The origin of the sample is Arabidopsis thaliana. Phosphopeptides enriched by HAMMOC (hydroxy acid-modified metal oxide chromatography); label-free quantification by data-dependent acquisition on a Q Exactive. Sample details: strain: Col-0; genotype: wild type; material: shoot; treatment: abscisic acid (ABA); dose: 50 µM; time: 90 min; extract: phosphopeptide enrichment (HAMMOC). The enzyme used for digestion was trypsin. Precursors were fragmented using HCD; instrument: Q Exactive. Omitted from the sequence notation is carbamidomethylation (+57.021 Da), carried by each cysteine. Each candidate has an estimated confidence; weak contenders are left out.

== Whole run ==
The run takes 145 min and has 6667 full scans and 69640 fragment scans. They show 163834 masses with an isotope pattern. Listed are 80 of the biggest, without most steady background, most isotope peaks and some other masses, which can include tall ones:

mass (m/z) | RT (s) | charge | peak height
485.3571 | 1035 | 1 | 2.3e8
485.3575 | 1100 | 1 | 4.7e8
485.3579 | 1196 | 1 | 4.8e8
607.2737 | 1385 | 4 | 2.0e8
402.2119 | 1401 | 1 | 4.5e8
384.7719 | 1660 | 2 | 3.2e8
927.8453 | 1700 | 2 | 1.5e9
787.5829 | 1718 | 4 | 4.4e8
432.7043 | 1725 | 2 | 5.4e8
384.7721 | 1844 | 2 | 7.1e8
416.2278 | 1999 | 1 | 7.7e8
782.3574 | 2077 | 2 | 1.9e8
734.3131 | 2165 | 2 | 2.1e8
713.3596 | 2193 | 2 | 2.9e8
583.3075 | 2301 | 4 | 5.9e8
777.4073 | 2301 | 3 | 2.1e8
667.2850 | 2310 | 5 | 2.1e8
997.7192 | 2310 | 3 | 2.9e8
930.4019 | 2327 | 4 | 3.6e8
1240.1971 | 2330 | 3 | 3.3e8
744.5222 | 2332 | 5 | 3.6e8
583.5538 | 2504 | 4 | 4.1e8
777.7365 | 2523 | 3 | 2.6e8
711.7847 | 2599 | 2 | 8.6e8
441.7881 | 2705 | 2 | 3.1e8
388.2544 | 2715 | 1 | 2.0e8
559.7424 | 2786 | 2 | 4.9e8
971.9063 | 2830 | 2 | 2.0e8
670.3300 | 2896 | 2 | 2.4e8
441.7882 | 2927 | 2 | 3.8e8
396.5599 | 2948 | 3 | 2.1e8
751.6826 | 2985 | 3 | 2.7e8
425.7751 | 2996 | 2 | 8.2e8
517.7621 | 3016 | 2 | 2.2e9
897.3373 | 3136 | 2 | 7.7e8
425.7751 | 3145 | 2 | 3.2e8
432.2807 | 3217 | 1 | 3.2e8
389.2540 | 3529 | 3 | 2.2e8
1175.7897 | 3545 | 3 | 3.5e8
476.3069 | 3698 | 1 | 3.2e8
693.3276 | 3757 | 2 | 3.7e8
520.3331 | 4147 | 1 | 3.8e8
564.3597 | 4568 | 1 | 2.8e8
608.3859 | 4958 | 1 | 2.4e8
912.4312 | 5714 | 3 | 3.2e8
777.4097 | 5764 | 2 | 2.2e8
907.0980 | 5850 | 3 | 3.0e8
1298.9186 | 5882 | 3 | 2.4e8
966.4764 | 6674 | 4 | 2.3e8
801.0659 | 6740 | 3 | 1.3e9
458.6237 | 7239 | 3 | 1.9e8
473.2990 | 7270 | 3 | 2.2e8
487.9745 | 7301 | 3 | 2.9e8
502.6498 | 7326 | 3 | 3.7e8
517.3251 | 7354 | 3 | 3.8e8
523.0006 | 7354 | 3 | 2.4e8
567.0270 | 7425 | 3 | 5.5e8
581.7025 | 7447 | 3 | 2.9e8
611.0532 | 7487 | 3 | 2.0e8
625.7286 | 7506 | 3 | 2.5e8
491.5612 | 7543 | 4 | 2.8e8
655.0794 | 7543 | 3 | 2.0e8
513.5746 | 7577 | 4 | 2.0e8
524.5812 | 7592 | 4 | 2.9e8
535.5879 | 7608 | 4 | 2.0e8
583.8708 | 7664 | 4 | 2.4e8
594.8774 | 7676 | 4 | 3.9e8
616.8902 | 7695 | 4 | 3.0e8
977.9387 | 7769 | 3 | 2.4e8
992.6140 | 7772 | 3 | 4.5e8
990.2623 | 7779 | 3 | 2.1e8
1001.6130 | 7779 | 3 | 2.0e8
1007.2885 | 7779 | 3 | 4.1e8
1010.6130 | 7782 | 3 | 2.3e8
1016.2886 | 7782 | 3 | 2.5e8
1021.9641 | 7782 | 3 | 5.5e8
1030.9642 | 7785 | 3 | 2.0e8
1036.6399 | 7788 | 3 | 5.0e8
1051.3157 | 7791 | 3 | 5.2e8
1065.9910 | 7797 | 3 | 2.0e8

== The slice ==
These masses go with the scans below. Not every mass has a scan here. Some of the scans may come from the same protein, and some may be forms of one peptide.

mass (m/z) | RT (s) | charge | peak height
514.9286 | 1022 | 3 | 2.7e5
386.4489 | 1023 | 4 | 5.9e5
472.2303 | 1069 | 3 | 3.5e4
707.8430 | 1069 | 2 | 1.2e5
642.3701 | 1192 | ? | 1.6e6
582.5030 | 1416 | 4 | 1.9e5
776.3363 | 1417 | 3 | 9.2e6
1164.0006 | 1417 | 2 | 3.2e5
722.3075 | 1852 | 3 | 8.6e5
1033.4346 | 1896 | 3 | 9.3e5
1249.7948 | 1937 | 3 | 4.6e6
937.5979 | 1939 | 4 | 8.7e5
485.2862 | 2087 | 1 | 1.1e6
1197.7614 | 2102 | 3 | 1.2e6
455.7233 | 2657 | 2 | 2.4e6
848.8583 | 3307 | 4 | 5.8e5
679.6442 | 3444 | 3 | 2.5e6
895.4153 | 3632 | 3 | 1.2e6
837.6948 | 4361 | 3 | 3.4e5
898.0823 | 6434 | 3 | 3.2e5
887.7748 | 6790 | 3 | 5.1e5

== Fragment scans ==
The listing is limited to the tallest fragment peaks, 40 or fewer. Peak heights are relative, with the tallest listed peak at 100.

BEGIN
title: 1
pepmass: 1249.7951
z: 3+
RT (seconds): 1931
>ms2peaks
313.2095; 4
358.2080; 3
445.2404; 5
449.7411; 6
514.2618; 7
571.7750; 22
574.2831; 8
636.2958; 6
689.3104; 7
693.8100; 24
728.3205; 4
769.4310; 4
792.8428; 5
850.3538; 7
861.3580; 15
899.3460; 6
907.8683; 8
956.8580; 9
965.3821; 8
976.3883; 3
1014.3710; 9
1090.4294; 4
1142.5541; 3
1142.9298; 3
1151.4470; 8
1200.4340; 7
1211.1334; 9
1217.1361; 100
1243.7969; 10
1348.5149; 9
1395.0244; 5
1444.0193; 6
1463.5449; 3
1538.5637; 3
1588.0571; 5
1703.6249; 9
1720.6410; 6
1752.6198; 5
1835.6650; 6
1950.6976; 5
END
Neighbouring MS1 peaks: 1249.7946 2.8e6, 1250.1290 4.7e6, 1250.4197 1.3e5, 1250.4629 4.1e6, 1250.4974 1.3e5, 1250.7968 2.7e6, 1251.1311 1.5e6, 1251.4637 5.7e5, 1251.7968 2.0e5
Best match: RREEVVEEDEDS(+79.97)EDDDQEDEENDGDDESNPK
Confidence: high
Close rivals: -
Assignments: 358.2080 [y3] | 445.2404 [y4] | 574.2831 [y5] | 689.3104 [y6] | 861.3580 [y8] | 976.3883 [y9] | 1090.4294 [y10] | 1348.5149 [y12] | 1463.5449 [y13] | 1720.6410 [y15] | 1835.6650 [y16] | 1950.6976 [y17] | 313.2095 [b2] | 769.4310 [b6] | 449.7411 [b7++] | 514.2618 [b8++] | 1142.5541 [b9] | 571.7750 [b9++] | 636.2958 [b10++] | 693.8100 [b11++] | 899.3460 [b14++] | 956.8580 [b15++] | 1014.3710 [b16++] | 1142.9298 [b18++] | 1200.4340 [b19++] | 1444.0193 [b23++] | 1752.6198 [b29++] | 1703.6249 [y15-NH3] | 728.3205 [b12-H3PO4++] | 792.8428 [b13-H3PO4++] | 850.3538 [b14-H3PO4++] | 907.8683 [b15-H3PO4++] | 965.3821 [b16-H3PO4++] | 1151.4470 [b19-H3PO4++] | 1395.0244 [b23-H3PO4++] | 1538.5637 [b26-H3PO4++] | 1217.1361 [prec-H3PO4+++] | 1243.7969 [prec-H2O+++]

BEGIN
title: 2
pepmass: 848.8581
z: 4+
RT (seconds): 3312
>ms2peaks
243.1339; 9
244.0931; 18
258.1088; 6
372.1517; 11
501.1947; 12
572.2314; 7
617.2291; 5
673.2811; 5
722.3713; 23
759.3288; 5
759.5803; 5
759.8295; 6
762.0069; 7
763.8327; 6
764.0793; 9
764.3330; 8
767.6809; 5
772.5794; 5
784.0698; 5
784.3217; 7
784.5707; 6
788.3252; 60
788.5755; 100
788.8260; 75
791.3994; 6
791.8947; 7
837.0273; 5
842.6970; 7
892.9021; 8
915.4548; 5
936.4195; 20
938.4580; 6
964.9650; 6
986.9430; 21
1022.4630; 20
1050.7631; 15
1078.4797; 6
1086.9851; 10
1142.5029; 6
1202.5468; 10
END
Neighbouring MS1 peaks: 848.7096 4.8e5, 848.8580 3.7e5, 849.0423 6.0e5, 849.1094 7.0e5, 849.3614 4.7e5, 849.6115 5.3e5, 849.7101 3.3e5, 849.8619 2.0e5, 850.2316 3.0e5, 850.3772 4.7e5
Best match: unassigned

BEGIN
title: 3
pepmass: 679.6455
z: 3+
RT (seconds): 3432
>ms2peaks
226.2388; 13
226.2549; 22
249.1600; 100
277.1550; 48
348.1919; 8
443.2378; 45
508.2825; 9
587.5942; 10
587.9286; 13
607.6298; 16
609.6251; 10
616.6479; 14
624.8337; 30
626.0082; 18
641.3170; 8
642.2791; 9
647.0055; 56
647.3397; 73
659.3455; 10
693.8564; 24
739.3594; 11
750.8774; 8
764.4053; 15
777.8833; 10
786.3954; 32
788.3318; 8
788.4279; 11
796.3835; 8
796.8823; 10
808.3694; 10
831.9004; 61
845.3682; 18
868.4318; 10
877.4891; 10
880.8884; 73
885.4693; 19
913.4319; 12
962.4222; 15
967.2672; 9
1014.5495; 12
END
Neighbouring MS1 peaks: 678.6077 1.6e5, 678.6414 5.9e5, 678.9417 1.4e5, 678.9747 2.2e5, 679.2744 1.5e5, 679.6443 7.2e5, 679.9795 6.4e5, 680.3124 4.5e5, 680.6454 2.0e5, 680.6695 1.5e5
Best match: LYANCS(+79.97)PHHIQQFVSR
Confidence: high
Close rivals: -
Assignments: 508.2825 [y4] | 764.4053 [y6] | 877.4891 [y7] | 1014.5495 [y8] | 624.8337 [y10++] | 845.3682 [y13++] | 880.8884 [y14++] | 587.5942 [y14+++] | 962.4222 [y15++] | 277.1550 [b2] | 348.1919 [b3] | 659.3455 [y11-H3PO4++] | 739.3594 [y12-H3PO4++] | 796.3835 [y13-H3PO4++] | 831.9004 [y14-H3PO4++] | 913.4319 [y15-H3PO4++] | 249.1600 [a2] | 587.9286 [y14+++ isotope] | 796.8823 [y13-H3PO4++ isotope]

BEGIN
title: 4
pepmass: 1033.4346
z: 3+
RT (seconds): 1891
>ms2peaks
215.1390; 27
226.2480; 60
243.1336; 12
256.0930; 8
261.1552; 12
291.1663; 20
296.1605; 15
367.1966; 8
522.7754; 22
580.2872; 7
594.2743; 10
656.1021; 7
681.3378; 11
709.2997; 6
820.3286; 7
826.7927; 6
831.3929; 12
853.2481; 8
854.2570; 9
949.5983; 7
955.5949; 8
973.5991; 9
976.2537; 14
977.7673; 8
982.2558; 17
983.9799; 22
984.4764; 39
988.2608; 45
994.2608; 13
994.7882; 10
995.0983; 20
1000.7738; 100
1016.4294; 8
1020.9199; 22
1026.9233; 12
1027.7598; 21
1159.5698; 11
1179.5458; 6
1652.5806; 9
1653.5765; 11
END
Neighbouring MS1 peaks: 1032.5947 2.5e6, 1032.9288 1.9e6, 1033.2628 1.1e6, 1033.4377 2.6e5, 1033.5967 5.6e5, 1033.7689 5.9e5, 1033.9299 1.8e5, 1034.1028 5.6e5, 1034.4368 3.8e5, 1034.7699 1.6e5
Best match: S(+79.97)GEEEEPRDVNDNADTTN(+0.98)GKENNQLNK
Confidence: medium
Close rivals: -
Assignments: 261.1552 [y2] | 522.7754 [y9++] | 1159.5698 [y10] | 580.2872 [y10++] | 681.3378 [y12++] | 831.3929 [y15++] | 1179.5458 [y21++] | 977.7673 [y26+++] | 256.0930 [b3-H3PO4] | 820.3286 [b15-H3PO4++] | 1000.7738 [prec-H3PO4+++] | 1027.7598 [prec-NH3+++]

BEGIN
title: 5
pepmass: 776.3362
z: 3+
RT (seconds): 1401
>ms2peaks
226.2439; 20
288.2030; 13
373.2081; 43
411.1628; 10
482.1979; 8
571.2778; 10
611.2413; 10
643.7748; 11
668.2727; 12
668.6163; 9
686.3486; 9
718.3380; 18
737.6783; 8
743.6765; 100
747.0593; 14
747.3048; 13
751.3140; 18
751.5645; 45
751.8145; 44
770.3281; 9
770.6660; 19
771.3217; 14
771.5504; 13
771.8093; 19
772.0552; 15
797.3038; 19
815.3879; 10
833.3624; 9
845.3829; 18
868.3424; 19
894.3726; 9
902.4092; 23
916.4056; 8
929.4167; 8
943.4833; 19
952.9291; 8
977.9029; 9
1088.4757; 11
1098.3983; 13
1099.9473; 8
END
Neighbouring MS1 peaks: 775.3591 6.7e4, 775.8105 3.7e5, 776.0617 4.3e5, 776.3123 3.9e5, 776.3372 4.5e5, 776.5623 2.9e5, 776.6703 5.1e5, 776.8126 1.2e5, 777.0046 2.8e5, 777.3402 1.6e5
Best match: KSNQVEEKS(+79.97)EGEGEDVEPEK
Confidence: fairly high
Close rivals: -
Assignments: 373.2081 [y3] | 845.3829 [y7] | 902.4092 [y8] | 1088.4757 [y10] | 1099.9473 [y19++] | 686.3486 [b6] | 815.3879 [b7] | 943.4833 [b8] | 977.9029 [b17++] | 643.7748 [y12-H3PO4++] | 571.2778 [b10-H3PO4++] | 743.6765 [prec-H3PO4+++] | 770.3281 [prec-H2O+++] | 770.6660 [prec-NH3+++]

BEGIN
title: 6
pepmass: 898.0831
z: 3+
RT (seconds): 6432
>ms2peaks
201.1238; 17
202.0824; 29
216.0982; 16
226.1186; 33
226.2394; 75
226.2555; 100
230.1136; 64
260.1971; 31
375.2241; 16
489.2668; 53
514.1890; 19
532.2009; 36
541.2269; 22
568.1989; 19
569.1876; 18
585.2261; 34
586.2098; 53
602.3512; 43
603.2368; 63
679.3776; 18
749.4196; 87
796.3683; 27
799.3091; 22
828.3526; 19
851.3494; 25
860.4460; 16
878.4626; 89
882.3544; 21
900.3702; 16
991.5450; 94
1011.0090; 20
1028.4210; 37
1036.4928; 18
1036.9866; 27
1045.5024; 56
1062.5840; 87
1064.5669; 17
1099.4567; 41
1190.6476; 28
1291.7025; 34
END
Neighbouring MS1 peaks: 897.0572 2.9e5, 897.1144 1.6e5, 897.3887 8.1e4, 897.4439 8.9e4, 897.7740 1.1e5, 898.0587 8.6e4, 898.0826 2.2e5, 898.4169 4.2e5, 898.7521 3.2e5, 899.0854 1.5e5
Best match: NSNSEAPQAEDEETQALEFLNDIK
Confidence: high
Close rivals: -
Assignments: 260.1971 [y2] | 375.2241 [y3] | 489.2668 [y4] | 602.3512 [y5] | 749.4196 [y6] | 878.4626 [y7] | 991.5450 [y8] | 1062.5840 [y9] | 1190.6476 [y10] | 1045.5024 [y18++] | 202.0824 [b2] | 532.2009 [b5] | 603.2368 [b6] | 828.3526 [b8] | 1028.4210 [b10] | 860.4460 [y7-H2O] | 1036.4928 [y18-H2O++] | 1036.9866 [y18-NH3++] | 514.1890 [b5-H2O] | 585.2261 [b6-H2O] | 586.2098 [b6-NH3] | 882.3544 [b9-NH3] | 226.1186 [int PQ] | 230.1136 [int TQ] | 541.2269 [int PQAED]

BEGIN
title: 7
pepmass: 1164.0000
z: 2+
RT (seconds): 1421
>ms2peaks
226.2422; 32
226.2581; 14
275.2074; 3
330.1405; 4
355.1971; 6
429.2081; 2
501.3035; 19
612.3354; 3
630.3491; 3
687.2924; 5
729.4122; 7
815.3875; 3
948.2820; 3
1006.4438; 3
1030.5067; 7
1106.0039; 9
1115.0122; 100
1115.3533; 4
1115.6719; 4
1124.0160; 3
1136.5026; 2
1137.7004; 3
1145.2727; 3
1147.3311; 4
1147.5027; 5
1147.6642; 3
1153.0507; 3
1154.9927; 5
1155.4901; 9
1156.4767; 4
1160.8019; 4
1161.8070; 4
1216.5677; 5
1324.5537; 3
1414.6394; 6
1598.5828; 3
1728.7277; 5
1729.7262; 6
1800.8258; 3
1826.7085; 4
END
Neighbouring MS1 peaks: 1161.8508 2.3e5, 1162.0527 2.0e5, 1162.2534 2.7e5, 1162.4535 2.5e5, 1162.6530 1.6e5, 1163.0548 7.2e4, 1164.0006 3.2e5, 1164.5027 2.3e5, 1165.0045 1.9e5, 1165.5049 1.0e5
Best match: SNQVEEKS(+79.97)EGEGEDVEPEKK
Confidence: high
Close rivals: -
Assignments: 275.2074 [y2] | 501.3035 [y4] | 630.3491 [y5] | 729.4122 [y6] | 1030.5067 [y9] | 1216.5677 [y11] | 330.1405 [b3] | 429.2081 [b4] | 687.2924 [b6] | 815.3875 [b7] | 1598.5828 [b14] | 1826.7085 [b16] | 612.3354 [y5-H2O] | 1414.6394 [y13-H3PO4] | 1800.8258 [y16-H3PO4] | 1728.7277 [b16-H3PO4] | 1115.0122 [prec-H3PO4++] | 1154.9927 [prec-H2O++] | 1155.4901 [prec-NH3++] | 355.1971 [int PEK] | 1729.7262 [b16-H3PO4 isotope]

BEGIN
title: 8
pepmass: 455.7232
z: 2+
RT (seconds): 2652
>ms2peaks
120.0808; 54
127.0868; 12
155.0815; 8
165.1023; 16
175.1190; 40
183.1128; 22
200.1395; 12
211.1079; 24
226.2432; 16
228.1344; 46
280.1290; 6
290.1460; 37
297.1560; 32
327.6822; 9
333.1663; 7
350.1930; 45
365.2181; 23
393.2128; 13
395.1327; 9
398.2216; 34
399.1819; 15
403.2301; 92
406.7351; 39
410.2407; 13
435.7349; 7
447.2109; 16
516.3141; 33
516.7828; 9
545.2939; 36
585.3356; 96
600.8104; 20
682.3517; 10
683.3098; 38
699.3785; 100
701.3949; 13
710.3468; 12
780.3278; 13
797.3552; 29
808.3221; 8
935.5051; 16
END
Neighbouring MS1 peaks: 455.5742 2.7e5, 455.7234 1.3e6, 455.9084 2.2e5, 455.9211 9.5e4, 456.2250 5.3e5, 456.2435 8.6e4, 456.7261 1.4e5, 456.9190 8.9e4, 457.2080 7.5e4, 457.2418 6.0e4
Best match: LNS(+79.97)IIDR
Confidence: high
Close rivals: -
Assignments: 175.1190 [y1] | 290.1460 [y2] | 403.2301 [y3] | 516.3141 [y4] | 683.3098 [y5] | 797.3552 [y6] | 399.1819 [y6++] | 228.1344 [b2] | 395.1327 [b3] | 585.3356 [y5-H3PO4] | 699.3785 [y6-H3PO4] | 780.3278 [y6-NH3] | 350.1930 [y6-H3PO4++] | 211.1079 [b2-NH3] | 297.1560 [b3-H3PO4] | 410.2407 [b4-H3PO4] | 200.1395 [a2] | 406.7351 [prec-H3PO4++] | 447.2109 [prec-NH3++]

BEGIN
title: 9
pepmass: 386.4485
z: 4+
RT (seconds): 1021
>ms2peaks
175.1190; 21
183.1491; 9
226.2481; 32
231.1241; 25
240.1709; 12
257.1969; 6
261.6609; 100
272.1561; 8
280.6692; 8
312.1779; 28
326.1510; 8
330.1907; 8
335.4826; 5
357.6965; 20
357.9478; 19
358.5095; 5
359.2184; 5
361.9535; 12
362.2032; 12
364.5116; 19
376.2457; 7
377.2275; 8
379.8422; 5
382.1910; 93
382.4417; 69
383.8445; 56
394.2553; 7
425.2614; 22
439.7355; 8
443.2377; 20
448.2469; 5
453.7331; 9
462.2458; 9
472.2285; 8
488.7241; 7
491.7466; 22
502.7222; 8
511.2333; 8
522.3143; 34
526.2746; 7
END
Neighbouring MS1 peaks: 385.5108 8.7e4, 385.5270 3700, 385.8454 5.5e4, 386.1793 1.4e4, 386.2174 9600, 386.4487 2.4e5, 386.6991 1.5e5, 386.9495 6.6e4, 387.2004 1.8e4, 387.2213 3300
Best match: KKHPS(+79.97)PEHPLHR
Confidence: high
Close rivals: -
Assignments: 175.1190 [y1] | 312.1779 [y2] | 425.2614 [y3] | 522.3143 [y4] | 261.6609 [y4++] | 330.1907 [y5++] | 443.2377 [y7++] | 383.8445 [y9+++] | 472.2285 [y11+++] | 257.1969 [b2] | 394.2553 [b3] | 511.2333 [b8++] | 526.2746 [y9-H3PO4++] | 240.1709 [b2-NH3] | 376.2457 [b3-H2O] | 377.2275 [b3-NH3] | 280.6692 [b5-H3PO4++] | 462.2458 [b8-H3PO4++] | 502.7222 [b8-NH3++] | 361.9535 [prec-H3PO4++++] | 382.1910 [prec-NH3++++] | 362.2032 [prec-H3PO4++++ isotope] | 382.4417 [prec-NH3++++ isotope]

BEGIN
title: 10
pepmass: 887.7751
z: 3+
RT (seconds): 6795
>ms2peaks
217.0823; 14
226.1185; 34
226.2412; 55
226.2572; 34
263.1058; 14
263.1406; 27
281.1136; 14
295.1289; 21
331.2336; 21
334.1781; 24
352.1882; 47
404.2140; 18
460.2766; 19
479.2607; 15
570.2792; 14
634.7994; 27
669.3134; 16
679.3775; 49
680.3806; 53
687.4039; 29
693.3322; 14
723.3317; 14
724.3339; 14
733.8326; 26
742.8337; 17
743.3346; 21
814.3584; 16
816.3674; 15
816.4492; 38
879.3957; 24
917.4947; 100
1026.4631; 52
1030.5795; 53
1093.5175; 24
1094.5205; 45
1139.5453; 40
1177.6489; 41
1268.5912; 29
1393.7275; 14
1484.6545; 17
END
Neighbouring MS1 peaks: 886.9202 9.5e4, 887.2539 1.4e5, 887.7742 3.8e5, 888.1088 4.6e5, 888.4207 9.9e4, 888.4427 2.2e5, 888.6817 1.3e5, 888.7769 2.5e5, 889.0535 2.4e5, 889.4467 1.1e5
Best match: NNDVHLADFIESEFLTEQVEAIK
Confidence: high
Close rivals: -
Assignments: 331.2336 [y3] | 460.2766 [y4] | 687.4039 [y6] | 816.4492 [y7] | 917.4947 [y8] | 1030.5795 [y9] | 1177.6489 [y10] | 1393.7275 [y12] | 693.3322 [b6] | 879.3957 [b8] | 1026.4631 [b9] | 1139.5453 [b10] | 570.2792 [b10++] | 1268.5912 [b11] | 634.7994 [b11++] | 1484.6545 [b13] | 742.8337 [b13++] | 816.3674 [b14++] | 669.3134 [b12-H2O++] | 733.8326 [b13-H2O++] | 217.0823 [int ES] | 743.3346 [b13++ isotope]

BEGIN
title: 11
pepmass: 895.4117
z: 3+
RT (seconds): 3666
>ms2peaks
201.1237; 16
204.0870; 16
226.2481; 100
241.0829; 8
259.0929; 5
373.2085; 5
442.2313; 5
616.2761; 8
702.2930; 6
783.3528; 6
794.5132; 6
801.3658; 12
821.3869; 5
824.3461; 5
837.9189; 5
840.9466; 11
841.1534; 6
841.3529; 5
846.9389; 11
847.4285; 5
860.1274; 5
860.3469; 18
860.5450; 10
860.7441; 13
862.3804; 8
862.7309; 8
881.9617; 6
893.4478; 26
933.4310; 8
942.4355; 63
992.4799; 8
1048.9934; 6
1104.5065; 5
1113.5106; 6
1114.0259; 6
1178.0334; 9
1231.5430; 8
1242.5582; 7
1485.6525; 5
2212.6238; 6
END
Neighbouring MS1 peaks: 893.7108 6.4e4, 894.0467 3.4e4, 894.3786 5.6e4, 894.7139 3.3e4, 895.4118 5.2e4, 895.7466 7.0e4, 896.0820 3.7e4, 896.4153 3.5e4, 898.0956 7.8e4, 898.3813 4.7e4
Best match: SIEEENVPTTVDSGAADTTVKS(+79.97)PEK
Confidence: fairly high
Close rivals: -
Assignments: 373.2085 [y3] | 1485.6525 [y14] | 942.4355 [y18++] | 1048.9934 [y20++] | 1113.5106 [y21++] | 1178.0334 [y22++] | 1242.5582 [y23++] | 201.1237 [b2] | 702.2930 [b6] | 801.3658 [b7] | 442.2313 [y4-H3PO4] | 893.4478 [y18-H3PO4++] | 933.4310 [y18-H2O++] | 1104.5065 [y21-H2O++] | 783.3528 [b7-H2O]

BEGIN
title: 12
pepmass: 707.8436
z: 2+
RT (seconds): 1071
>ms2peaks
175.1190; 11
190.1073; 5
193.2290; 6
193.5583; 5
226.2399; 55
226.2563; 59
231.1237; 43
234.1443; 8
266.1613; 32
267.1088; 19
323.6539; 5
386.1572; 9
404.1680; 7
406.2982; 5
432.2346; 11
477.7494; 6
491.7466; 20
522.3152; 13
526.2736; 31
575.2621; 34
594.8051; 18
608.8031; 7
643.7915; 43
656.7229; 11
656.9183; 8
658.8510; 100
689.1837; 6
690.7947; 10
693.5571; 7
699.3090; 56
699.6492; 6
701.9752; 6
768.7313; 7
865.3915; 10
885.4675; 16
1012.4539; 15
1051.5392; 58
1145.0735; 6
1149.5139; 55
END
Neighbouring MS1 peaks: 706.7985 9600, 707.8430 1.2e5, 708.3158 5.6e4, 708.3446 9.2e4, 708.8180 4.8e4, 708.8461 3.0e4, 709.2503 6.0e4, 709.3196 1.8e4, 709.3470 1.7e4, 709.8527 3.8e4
Compared with scan 9, this peptide measures about 128.09 Da lighter. The peaks in common include scan 9's y1 and y4. Moved by the same mass: scan 9's b3 to 266.1613 (b2 here).
Best match: KHPS(+79.97)PEHPLHR
Confidence: high
Close rivals: -
Assignments: 175.1190 [y1] | 522.3152 [y4] | 885.4675 [y7] | 1149.5139 [y9] | 575.2621 [y9++] | 643.7915 [y10++] | 266.1613 [b2] | 477.7494 [y8-H3PO4++] | 1051.5392 [y9-H3PO4] | 526.2736 [y9-H3PO4++] | 594.8051 [y10-H3PO4++] | 432.2346 [b4-H3PO4] | 658.8510 [prec-H3PO4++] | 267.1088 [int EH]

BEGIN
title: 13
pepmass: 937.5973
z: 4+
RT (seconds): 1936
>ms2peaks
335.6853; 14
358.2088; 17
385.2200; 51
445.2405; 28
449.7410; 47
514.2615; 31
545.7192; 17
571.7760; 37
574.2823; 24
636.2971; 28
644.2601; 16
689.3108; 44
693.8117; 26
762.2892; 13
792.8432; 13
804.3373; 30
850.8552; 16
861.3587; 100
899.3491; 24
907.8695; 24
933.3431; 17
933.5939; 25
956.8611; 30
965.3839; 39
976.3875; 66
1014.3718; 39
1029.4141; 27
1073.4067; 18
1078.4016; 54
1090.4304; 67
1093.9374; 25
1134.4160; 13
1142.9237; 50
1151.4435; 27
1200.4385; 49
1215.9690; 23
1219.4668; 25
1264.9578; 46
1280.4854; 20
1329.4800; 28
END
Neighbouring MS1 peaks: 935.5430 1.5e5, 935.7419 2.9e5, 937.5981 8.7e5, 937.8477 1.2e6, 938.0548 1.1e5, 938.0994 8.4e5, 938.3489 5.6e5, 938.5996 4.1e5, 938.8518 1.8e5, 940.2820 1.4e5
Same neutral mass as scan 1, at another charge and at about the same time. The peaks in common include that scan's b19++, y3, y4, y5, y6, y8, y9 and y10.
Best match: RREEVVEEDEDS(+79.97)EDDDQEDEENDGDDESNPK
Confidence: high
Close rivals: -
Assignments: 358.2088 [y3] | 445.2405 [y4] | 574.2823 [y5] | 689.3108 [y6] | 804.3373 [y7] | 861.3587 [y8] | 976.3875 [y9] | 1090.4304 [y10] | 545.7192 [y10++] | 1219.4668 [y11] | 335.6853 [b5++] | 385.2200 [b6++] | 449.7410 [b7++] | 514.2615 [b8++] | 571.7760 [b9++] | 636.2971 [b10++] | 693.8117 [b11++] | 899.3491 [b14++] | 956.8611 [b15++] | 1014.3718 [b16++] | 1078.4016 [b17++] | 1142.9237 [b18++] | 762.2892 [b18+++] | 1200.4385 [b19++] | 1264.9578 [b20++] | 1329.4800 [b21++] | 1073.4067 [y10-NH3] | 792.8432 [b13-H3PO4++] | 907.8695 [b15-H3PO4++] | 965.3839 [b16-H3PO4++] | 1029.4141 [b17-H3PO4++] | 1093.9374 [b18-H3PO4++] | 1134.4160 [b18-NH3++] | 1151.4435 [b19-H3PO4++] | 1215.9690 [b20-H3PO4++] | 1280.4854 [b21-H3PO4++] | 933.3431 [prec-NH3++++] | 933.5939 [prec-NH3++++ isotope]

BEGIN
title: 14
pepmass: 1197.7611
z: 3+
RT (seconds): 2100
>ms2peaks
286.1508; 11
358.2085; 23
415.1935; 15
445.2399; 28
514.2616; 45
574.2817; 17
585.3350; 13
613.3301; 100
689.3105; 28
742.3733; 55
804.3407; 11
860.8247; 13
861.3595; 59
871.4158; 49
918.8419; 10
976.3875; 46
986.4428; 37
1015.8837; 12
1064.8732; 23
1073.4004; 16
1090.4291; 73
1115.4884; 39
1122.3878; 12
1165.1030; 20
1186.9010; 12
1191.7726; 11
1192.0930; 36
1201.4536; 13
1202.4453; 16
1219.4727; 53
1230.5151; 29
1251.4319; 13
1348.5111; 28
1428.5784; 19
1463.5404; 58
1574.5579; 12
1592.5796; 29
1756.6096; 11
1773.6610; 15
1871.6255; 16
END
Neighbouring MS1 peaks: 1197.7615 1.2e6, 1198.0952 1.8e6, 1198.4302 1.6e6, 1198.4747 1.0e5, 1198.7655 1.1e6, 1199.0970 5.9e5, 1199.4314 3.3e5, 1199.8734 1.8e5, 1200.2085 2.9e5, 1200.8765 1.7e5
Against scan 13, the neutral mass is about 156.10 Da lighter. Recurring here: that scan's y4, y5, y6, y7, y8, y9, y10 and y11. Shifted by that mass, divided by the ion's charge: scan 13's b18++ to 1064.8732 (b17++ here), b19++ to 1122.3878 (b18++ here), b20++ to 1186.9010 (b19++ here), b21++ to 1251.4319 (b20++ here).
Best match: REEVVEEDEDS(+79.97)EDDDQEDEENDGDDESNPK
Confidence: high
Close rivals: -
Assignments: 358.2085 [y3] | 445.2399 [y4] | 574.2817 [y5] | 689.3105 [y6] | 804.3407 [y7] | 861.3595 [y8] | 976.3875 [y9] | 1090.4291 [y10] | 1219.4727 [y11] | 1348.5111 [y12] | 1463.5404 [y13] | 1592.5796 [y14] | 860.8247 [y15++] | 286.1508 [b2] | 415.1935 [b3] | 514.2616 [b4] | 613.3301 [b5] | 742.3733 [b6] | 871.4158 [b7] | 986.4428 [b8] | 1115.4884 [b9] | 1230.5151 [b10] | 1756.6096 [b14] | 1871.6255 [b15] | 1064.8732 [b17++] | 1122.3878 [b18++] | 1186.9010 [b19++] | 1251.4319 [b20++] | 1073.4004 [y10-NH3] | 1201.4536 [y11-H2O] | 1202.4453 [y11-NH3] | 1428.5784 [b12-H3PO4] | 1773.6610 [b15-H3PO4] | 1015.8837 [b17-H3PO4++] | 585.3350 [a5] | 1165.1030 [prec-H3PO4+++] | 1192.0930 [prec-NH3+++]

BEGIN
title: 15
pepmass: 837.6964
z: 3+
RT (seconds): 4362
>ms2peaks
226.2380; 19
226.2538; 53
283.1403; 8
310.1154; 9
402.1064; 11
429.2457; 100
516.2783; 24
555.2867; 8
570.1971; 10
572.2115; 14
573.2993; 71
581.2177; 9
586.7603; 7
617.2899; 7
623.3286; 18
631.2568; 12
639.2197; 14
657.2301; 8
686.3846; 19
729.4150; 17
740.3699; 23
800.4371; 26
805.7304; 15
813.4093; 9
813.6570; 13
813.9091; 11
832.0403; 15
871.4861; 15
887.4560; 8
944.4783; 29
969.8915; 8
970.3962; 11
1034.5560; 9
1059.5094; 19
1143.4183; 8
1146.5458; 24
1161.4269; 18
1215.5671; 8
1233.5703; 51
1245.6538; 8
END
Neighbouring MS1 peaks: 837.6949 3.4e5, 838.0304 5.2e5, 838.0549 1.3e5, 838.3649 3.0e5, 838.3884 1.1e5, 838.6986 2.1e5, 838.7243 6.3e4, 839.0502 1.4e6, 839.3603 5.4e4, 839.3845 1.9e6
Best match: FSS(+79.97)PASSFNSSVSSDGSNLGSPGQK
Confidence: medium
Close rivals: FS(+79.97)SPASSFNSSVSSDGSNLGSPGQK (very low)
Too few site-determining ions to place the modification firmly.
Assignments under the best match: 429.2457 [y4] | 516.2783 [y5] | 573.2993 [y6] | 686.3846 [y7] | 887.4560 [y9] | 944.4783 [y10] | 1059.5094 [y11] | 1146.5458 [y12] | 1233.5703 [y13] | 617.2899 [y13++] | 402.1064 [b3] | 570.1971 [b5] | 657.2301 [b6] | 555.2867 [y6-H2O] | 1215.5671 [y13-H2O] | 639.2197 [b6-H2O] | 1161.4269 [b11-H2O] | 283.1403 [int PGQ]

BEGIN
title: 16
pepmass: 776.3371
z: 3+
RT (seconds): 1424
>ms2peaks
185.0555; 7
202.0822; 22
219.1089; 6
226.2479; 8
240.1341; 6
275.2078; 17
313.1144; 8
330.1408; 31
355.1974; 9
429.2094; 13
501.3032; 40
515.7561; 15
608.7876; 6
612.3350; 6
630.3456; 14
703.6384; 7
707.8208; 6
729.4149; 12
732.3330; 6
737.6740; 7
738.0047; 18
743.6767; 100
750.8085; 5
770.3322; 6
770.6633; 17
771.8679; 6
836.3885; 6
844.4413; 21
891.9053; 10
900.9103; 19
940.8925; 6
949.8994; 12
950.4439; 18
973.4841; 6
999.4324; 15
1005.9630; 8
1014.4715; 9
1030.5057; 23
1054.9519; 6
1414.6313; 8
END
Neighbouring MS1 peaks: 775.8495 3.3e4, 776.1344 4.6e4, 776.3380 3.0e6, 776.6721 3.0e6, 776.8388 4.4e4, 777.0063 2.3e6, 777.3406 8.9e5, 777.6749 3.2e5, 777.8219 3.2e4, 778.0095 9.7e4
Same neutral mass as scan 7, in a different charge state and at about the same time. Shared peaks include that scan's b3, b4, y2, y4, y5, y6 and y9.
Best match: SNQVEEKS(+79.97)EGEGEDVEPEKK
Confidence: high
Close rivals: -
Assignments: 275.2078 [y2] | 501.3032 [y4] | 630.3456 [y5] | 729.4149 [y6] | 844.4413 [y7] | 973.4841 [y8] | 1030.5057 [y9] | 515.7561 [y9++] | 608.7876 [y11++] | 949.8994 [y16++] | 999.4324 [y17++] | 202.0822 [b2] | 330.1408 [b3] | 429.2094 [b4] | 612.3350 [y5-H2O] | 1414.6313 [y13-H3PO4] | 707.8208 [y13-H3PO4++] | 771.8679 [y14-H3PO4++] | 836.3885 [y15-H3PO4++] | 900.9103 [y16-H3PO4++] | 940.8925 [y16-H2O++] | 950.4439 [y17-H3PO4++] | 1014.4715 [y18-H3PO4++] | 1054.9519 [y18-NH3++] | 185.0555 [b2-NH3] | 313.1144 [b3-NH3] | 750.8085 [b14-H3PO4++] | 743.6767 [prec-H3PO4+++] | 770.3322 [prec-H2O+++] | 770.6633 [prec-NH3+++] | 355.1974 [int PEK]

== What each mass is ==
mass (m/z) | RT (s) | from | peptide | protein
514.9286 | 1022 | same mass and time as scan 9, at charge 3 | KKHPS(+79.97)PEHPLHR | DDR4
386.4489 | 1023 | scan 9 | KKHPS(+79.97)PEHPLHR | DDR4
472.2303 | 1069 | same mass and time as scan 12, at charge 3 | KHPS(+79.97)PEHPLHR | DDR4
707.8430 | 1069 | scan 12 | KHPS(+79.97)PEHPLHR | DDR4
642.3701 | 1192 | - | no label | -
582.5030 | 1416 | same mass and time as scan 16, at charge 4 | SNQVEEKS(+79.97)EGEGEDVEPEKK | PHOX3
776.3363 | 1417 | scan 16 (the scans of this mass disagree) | SNQVEEKS(+79.97)EGEGEDVEPEKK | PHOX3
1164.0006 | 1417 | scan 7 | SNQVEEKS(+79.97)EGEGEDVEPEKK | PHOX3
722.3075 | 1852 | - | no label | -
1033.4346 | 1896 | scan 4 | S(+79.97)GEEEEPRDVNDNADTTN(+0.98)GKENNQLNK (uncertain) | DDR4, if the peptide is right
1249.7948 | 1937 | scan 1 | RREEVVEEDEDS(+79.97)EDDDQEDEENDGDDESNPK | DDR4
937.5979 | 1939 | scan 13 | RREEVVEEDEDS(+79.97)EDDDQEDEENDGDDESNPK | DDR4
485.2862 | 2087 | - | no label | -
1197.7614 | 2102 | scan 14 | REEVVEEDEDS(+79.97)EDDDQEDEENDGDDESNPK | DDR4
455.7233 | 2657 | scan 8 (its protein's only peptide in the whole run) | LNS(+79.97)IIDR | Uncharacterized protein (F4K1C7) (rests on one peptide)
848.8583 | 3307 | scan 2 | no label | -
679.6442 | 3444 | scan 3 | LYANCS(+79.97)PHHIQQFVSR | BTAF1
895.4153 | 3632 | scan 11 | SIEEENVPTTVDSGAADTTVKS(+79.97)PEK | At2g30620
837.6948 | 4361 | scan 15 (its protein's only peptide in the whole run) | FSS(+79.97)PASSFNSSVSSDGSNLGSPGQK (site uncertain) | T17F3.7 (rests on one peptide)
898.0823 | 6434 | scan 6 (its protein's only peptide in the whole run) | NSNSEAPQAEDEETQALEFLNDIK | CURT1D (rests on one peptide)
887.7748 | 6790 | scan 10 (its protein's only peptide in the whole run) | NNDVHLADFIESEFLTEQVEAIK | FER4 (rests on one peptide)

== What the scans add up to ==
- Scans 1, 9, 12, 13 and 14: 4 peptides of DDT domain-containing protein DDR4 (DDR4, F4IDY7). These scans cover residues 74-104 and 428-439 of its 750 residues. Scan 4 may belong here too.
- Scans 5, 7 and 16: 2 peptides of Protein PHOX3 (PHOX3, F4K487). These scans cover residues 290-310 of its 809 residues.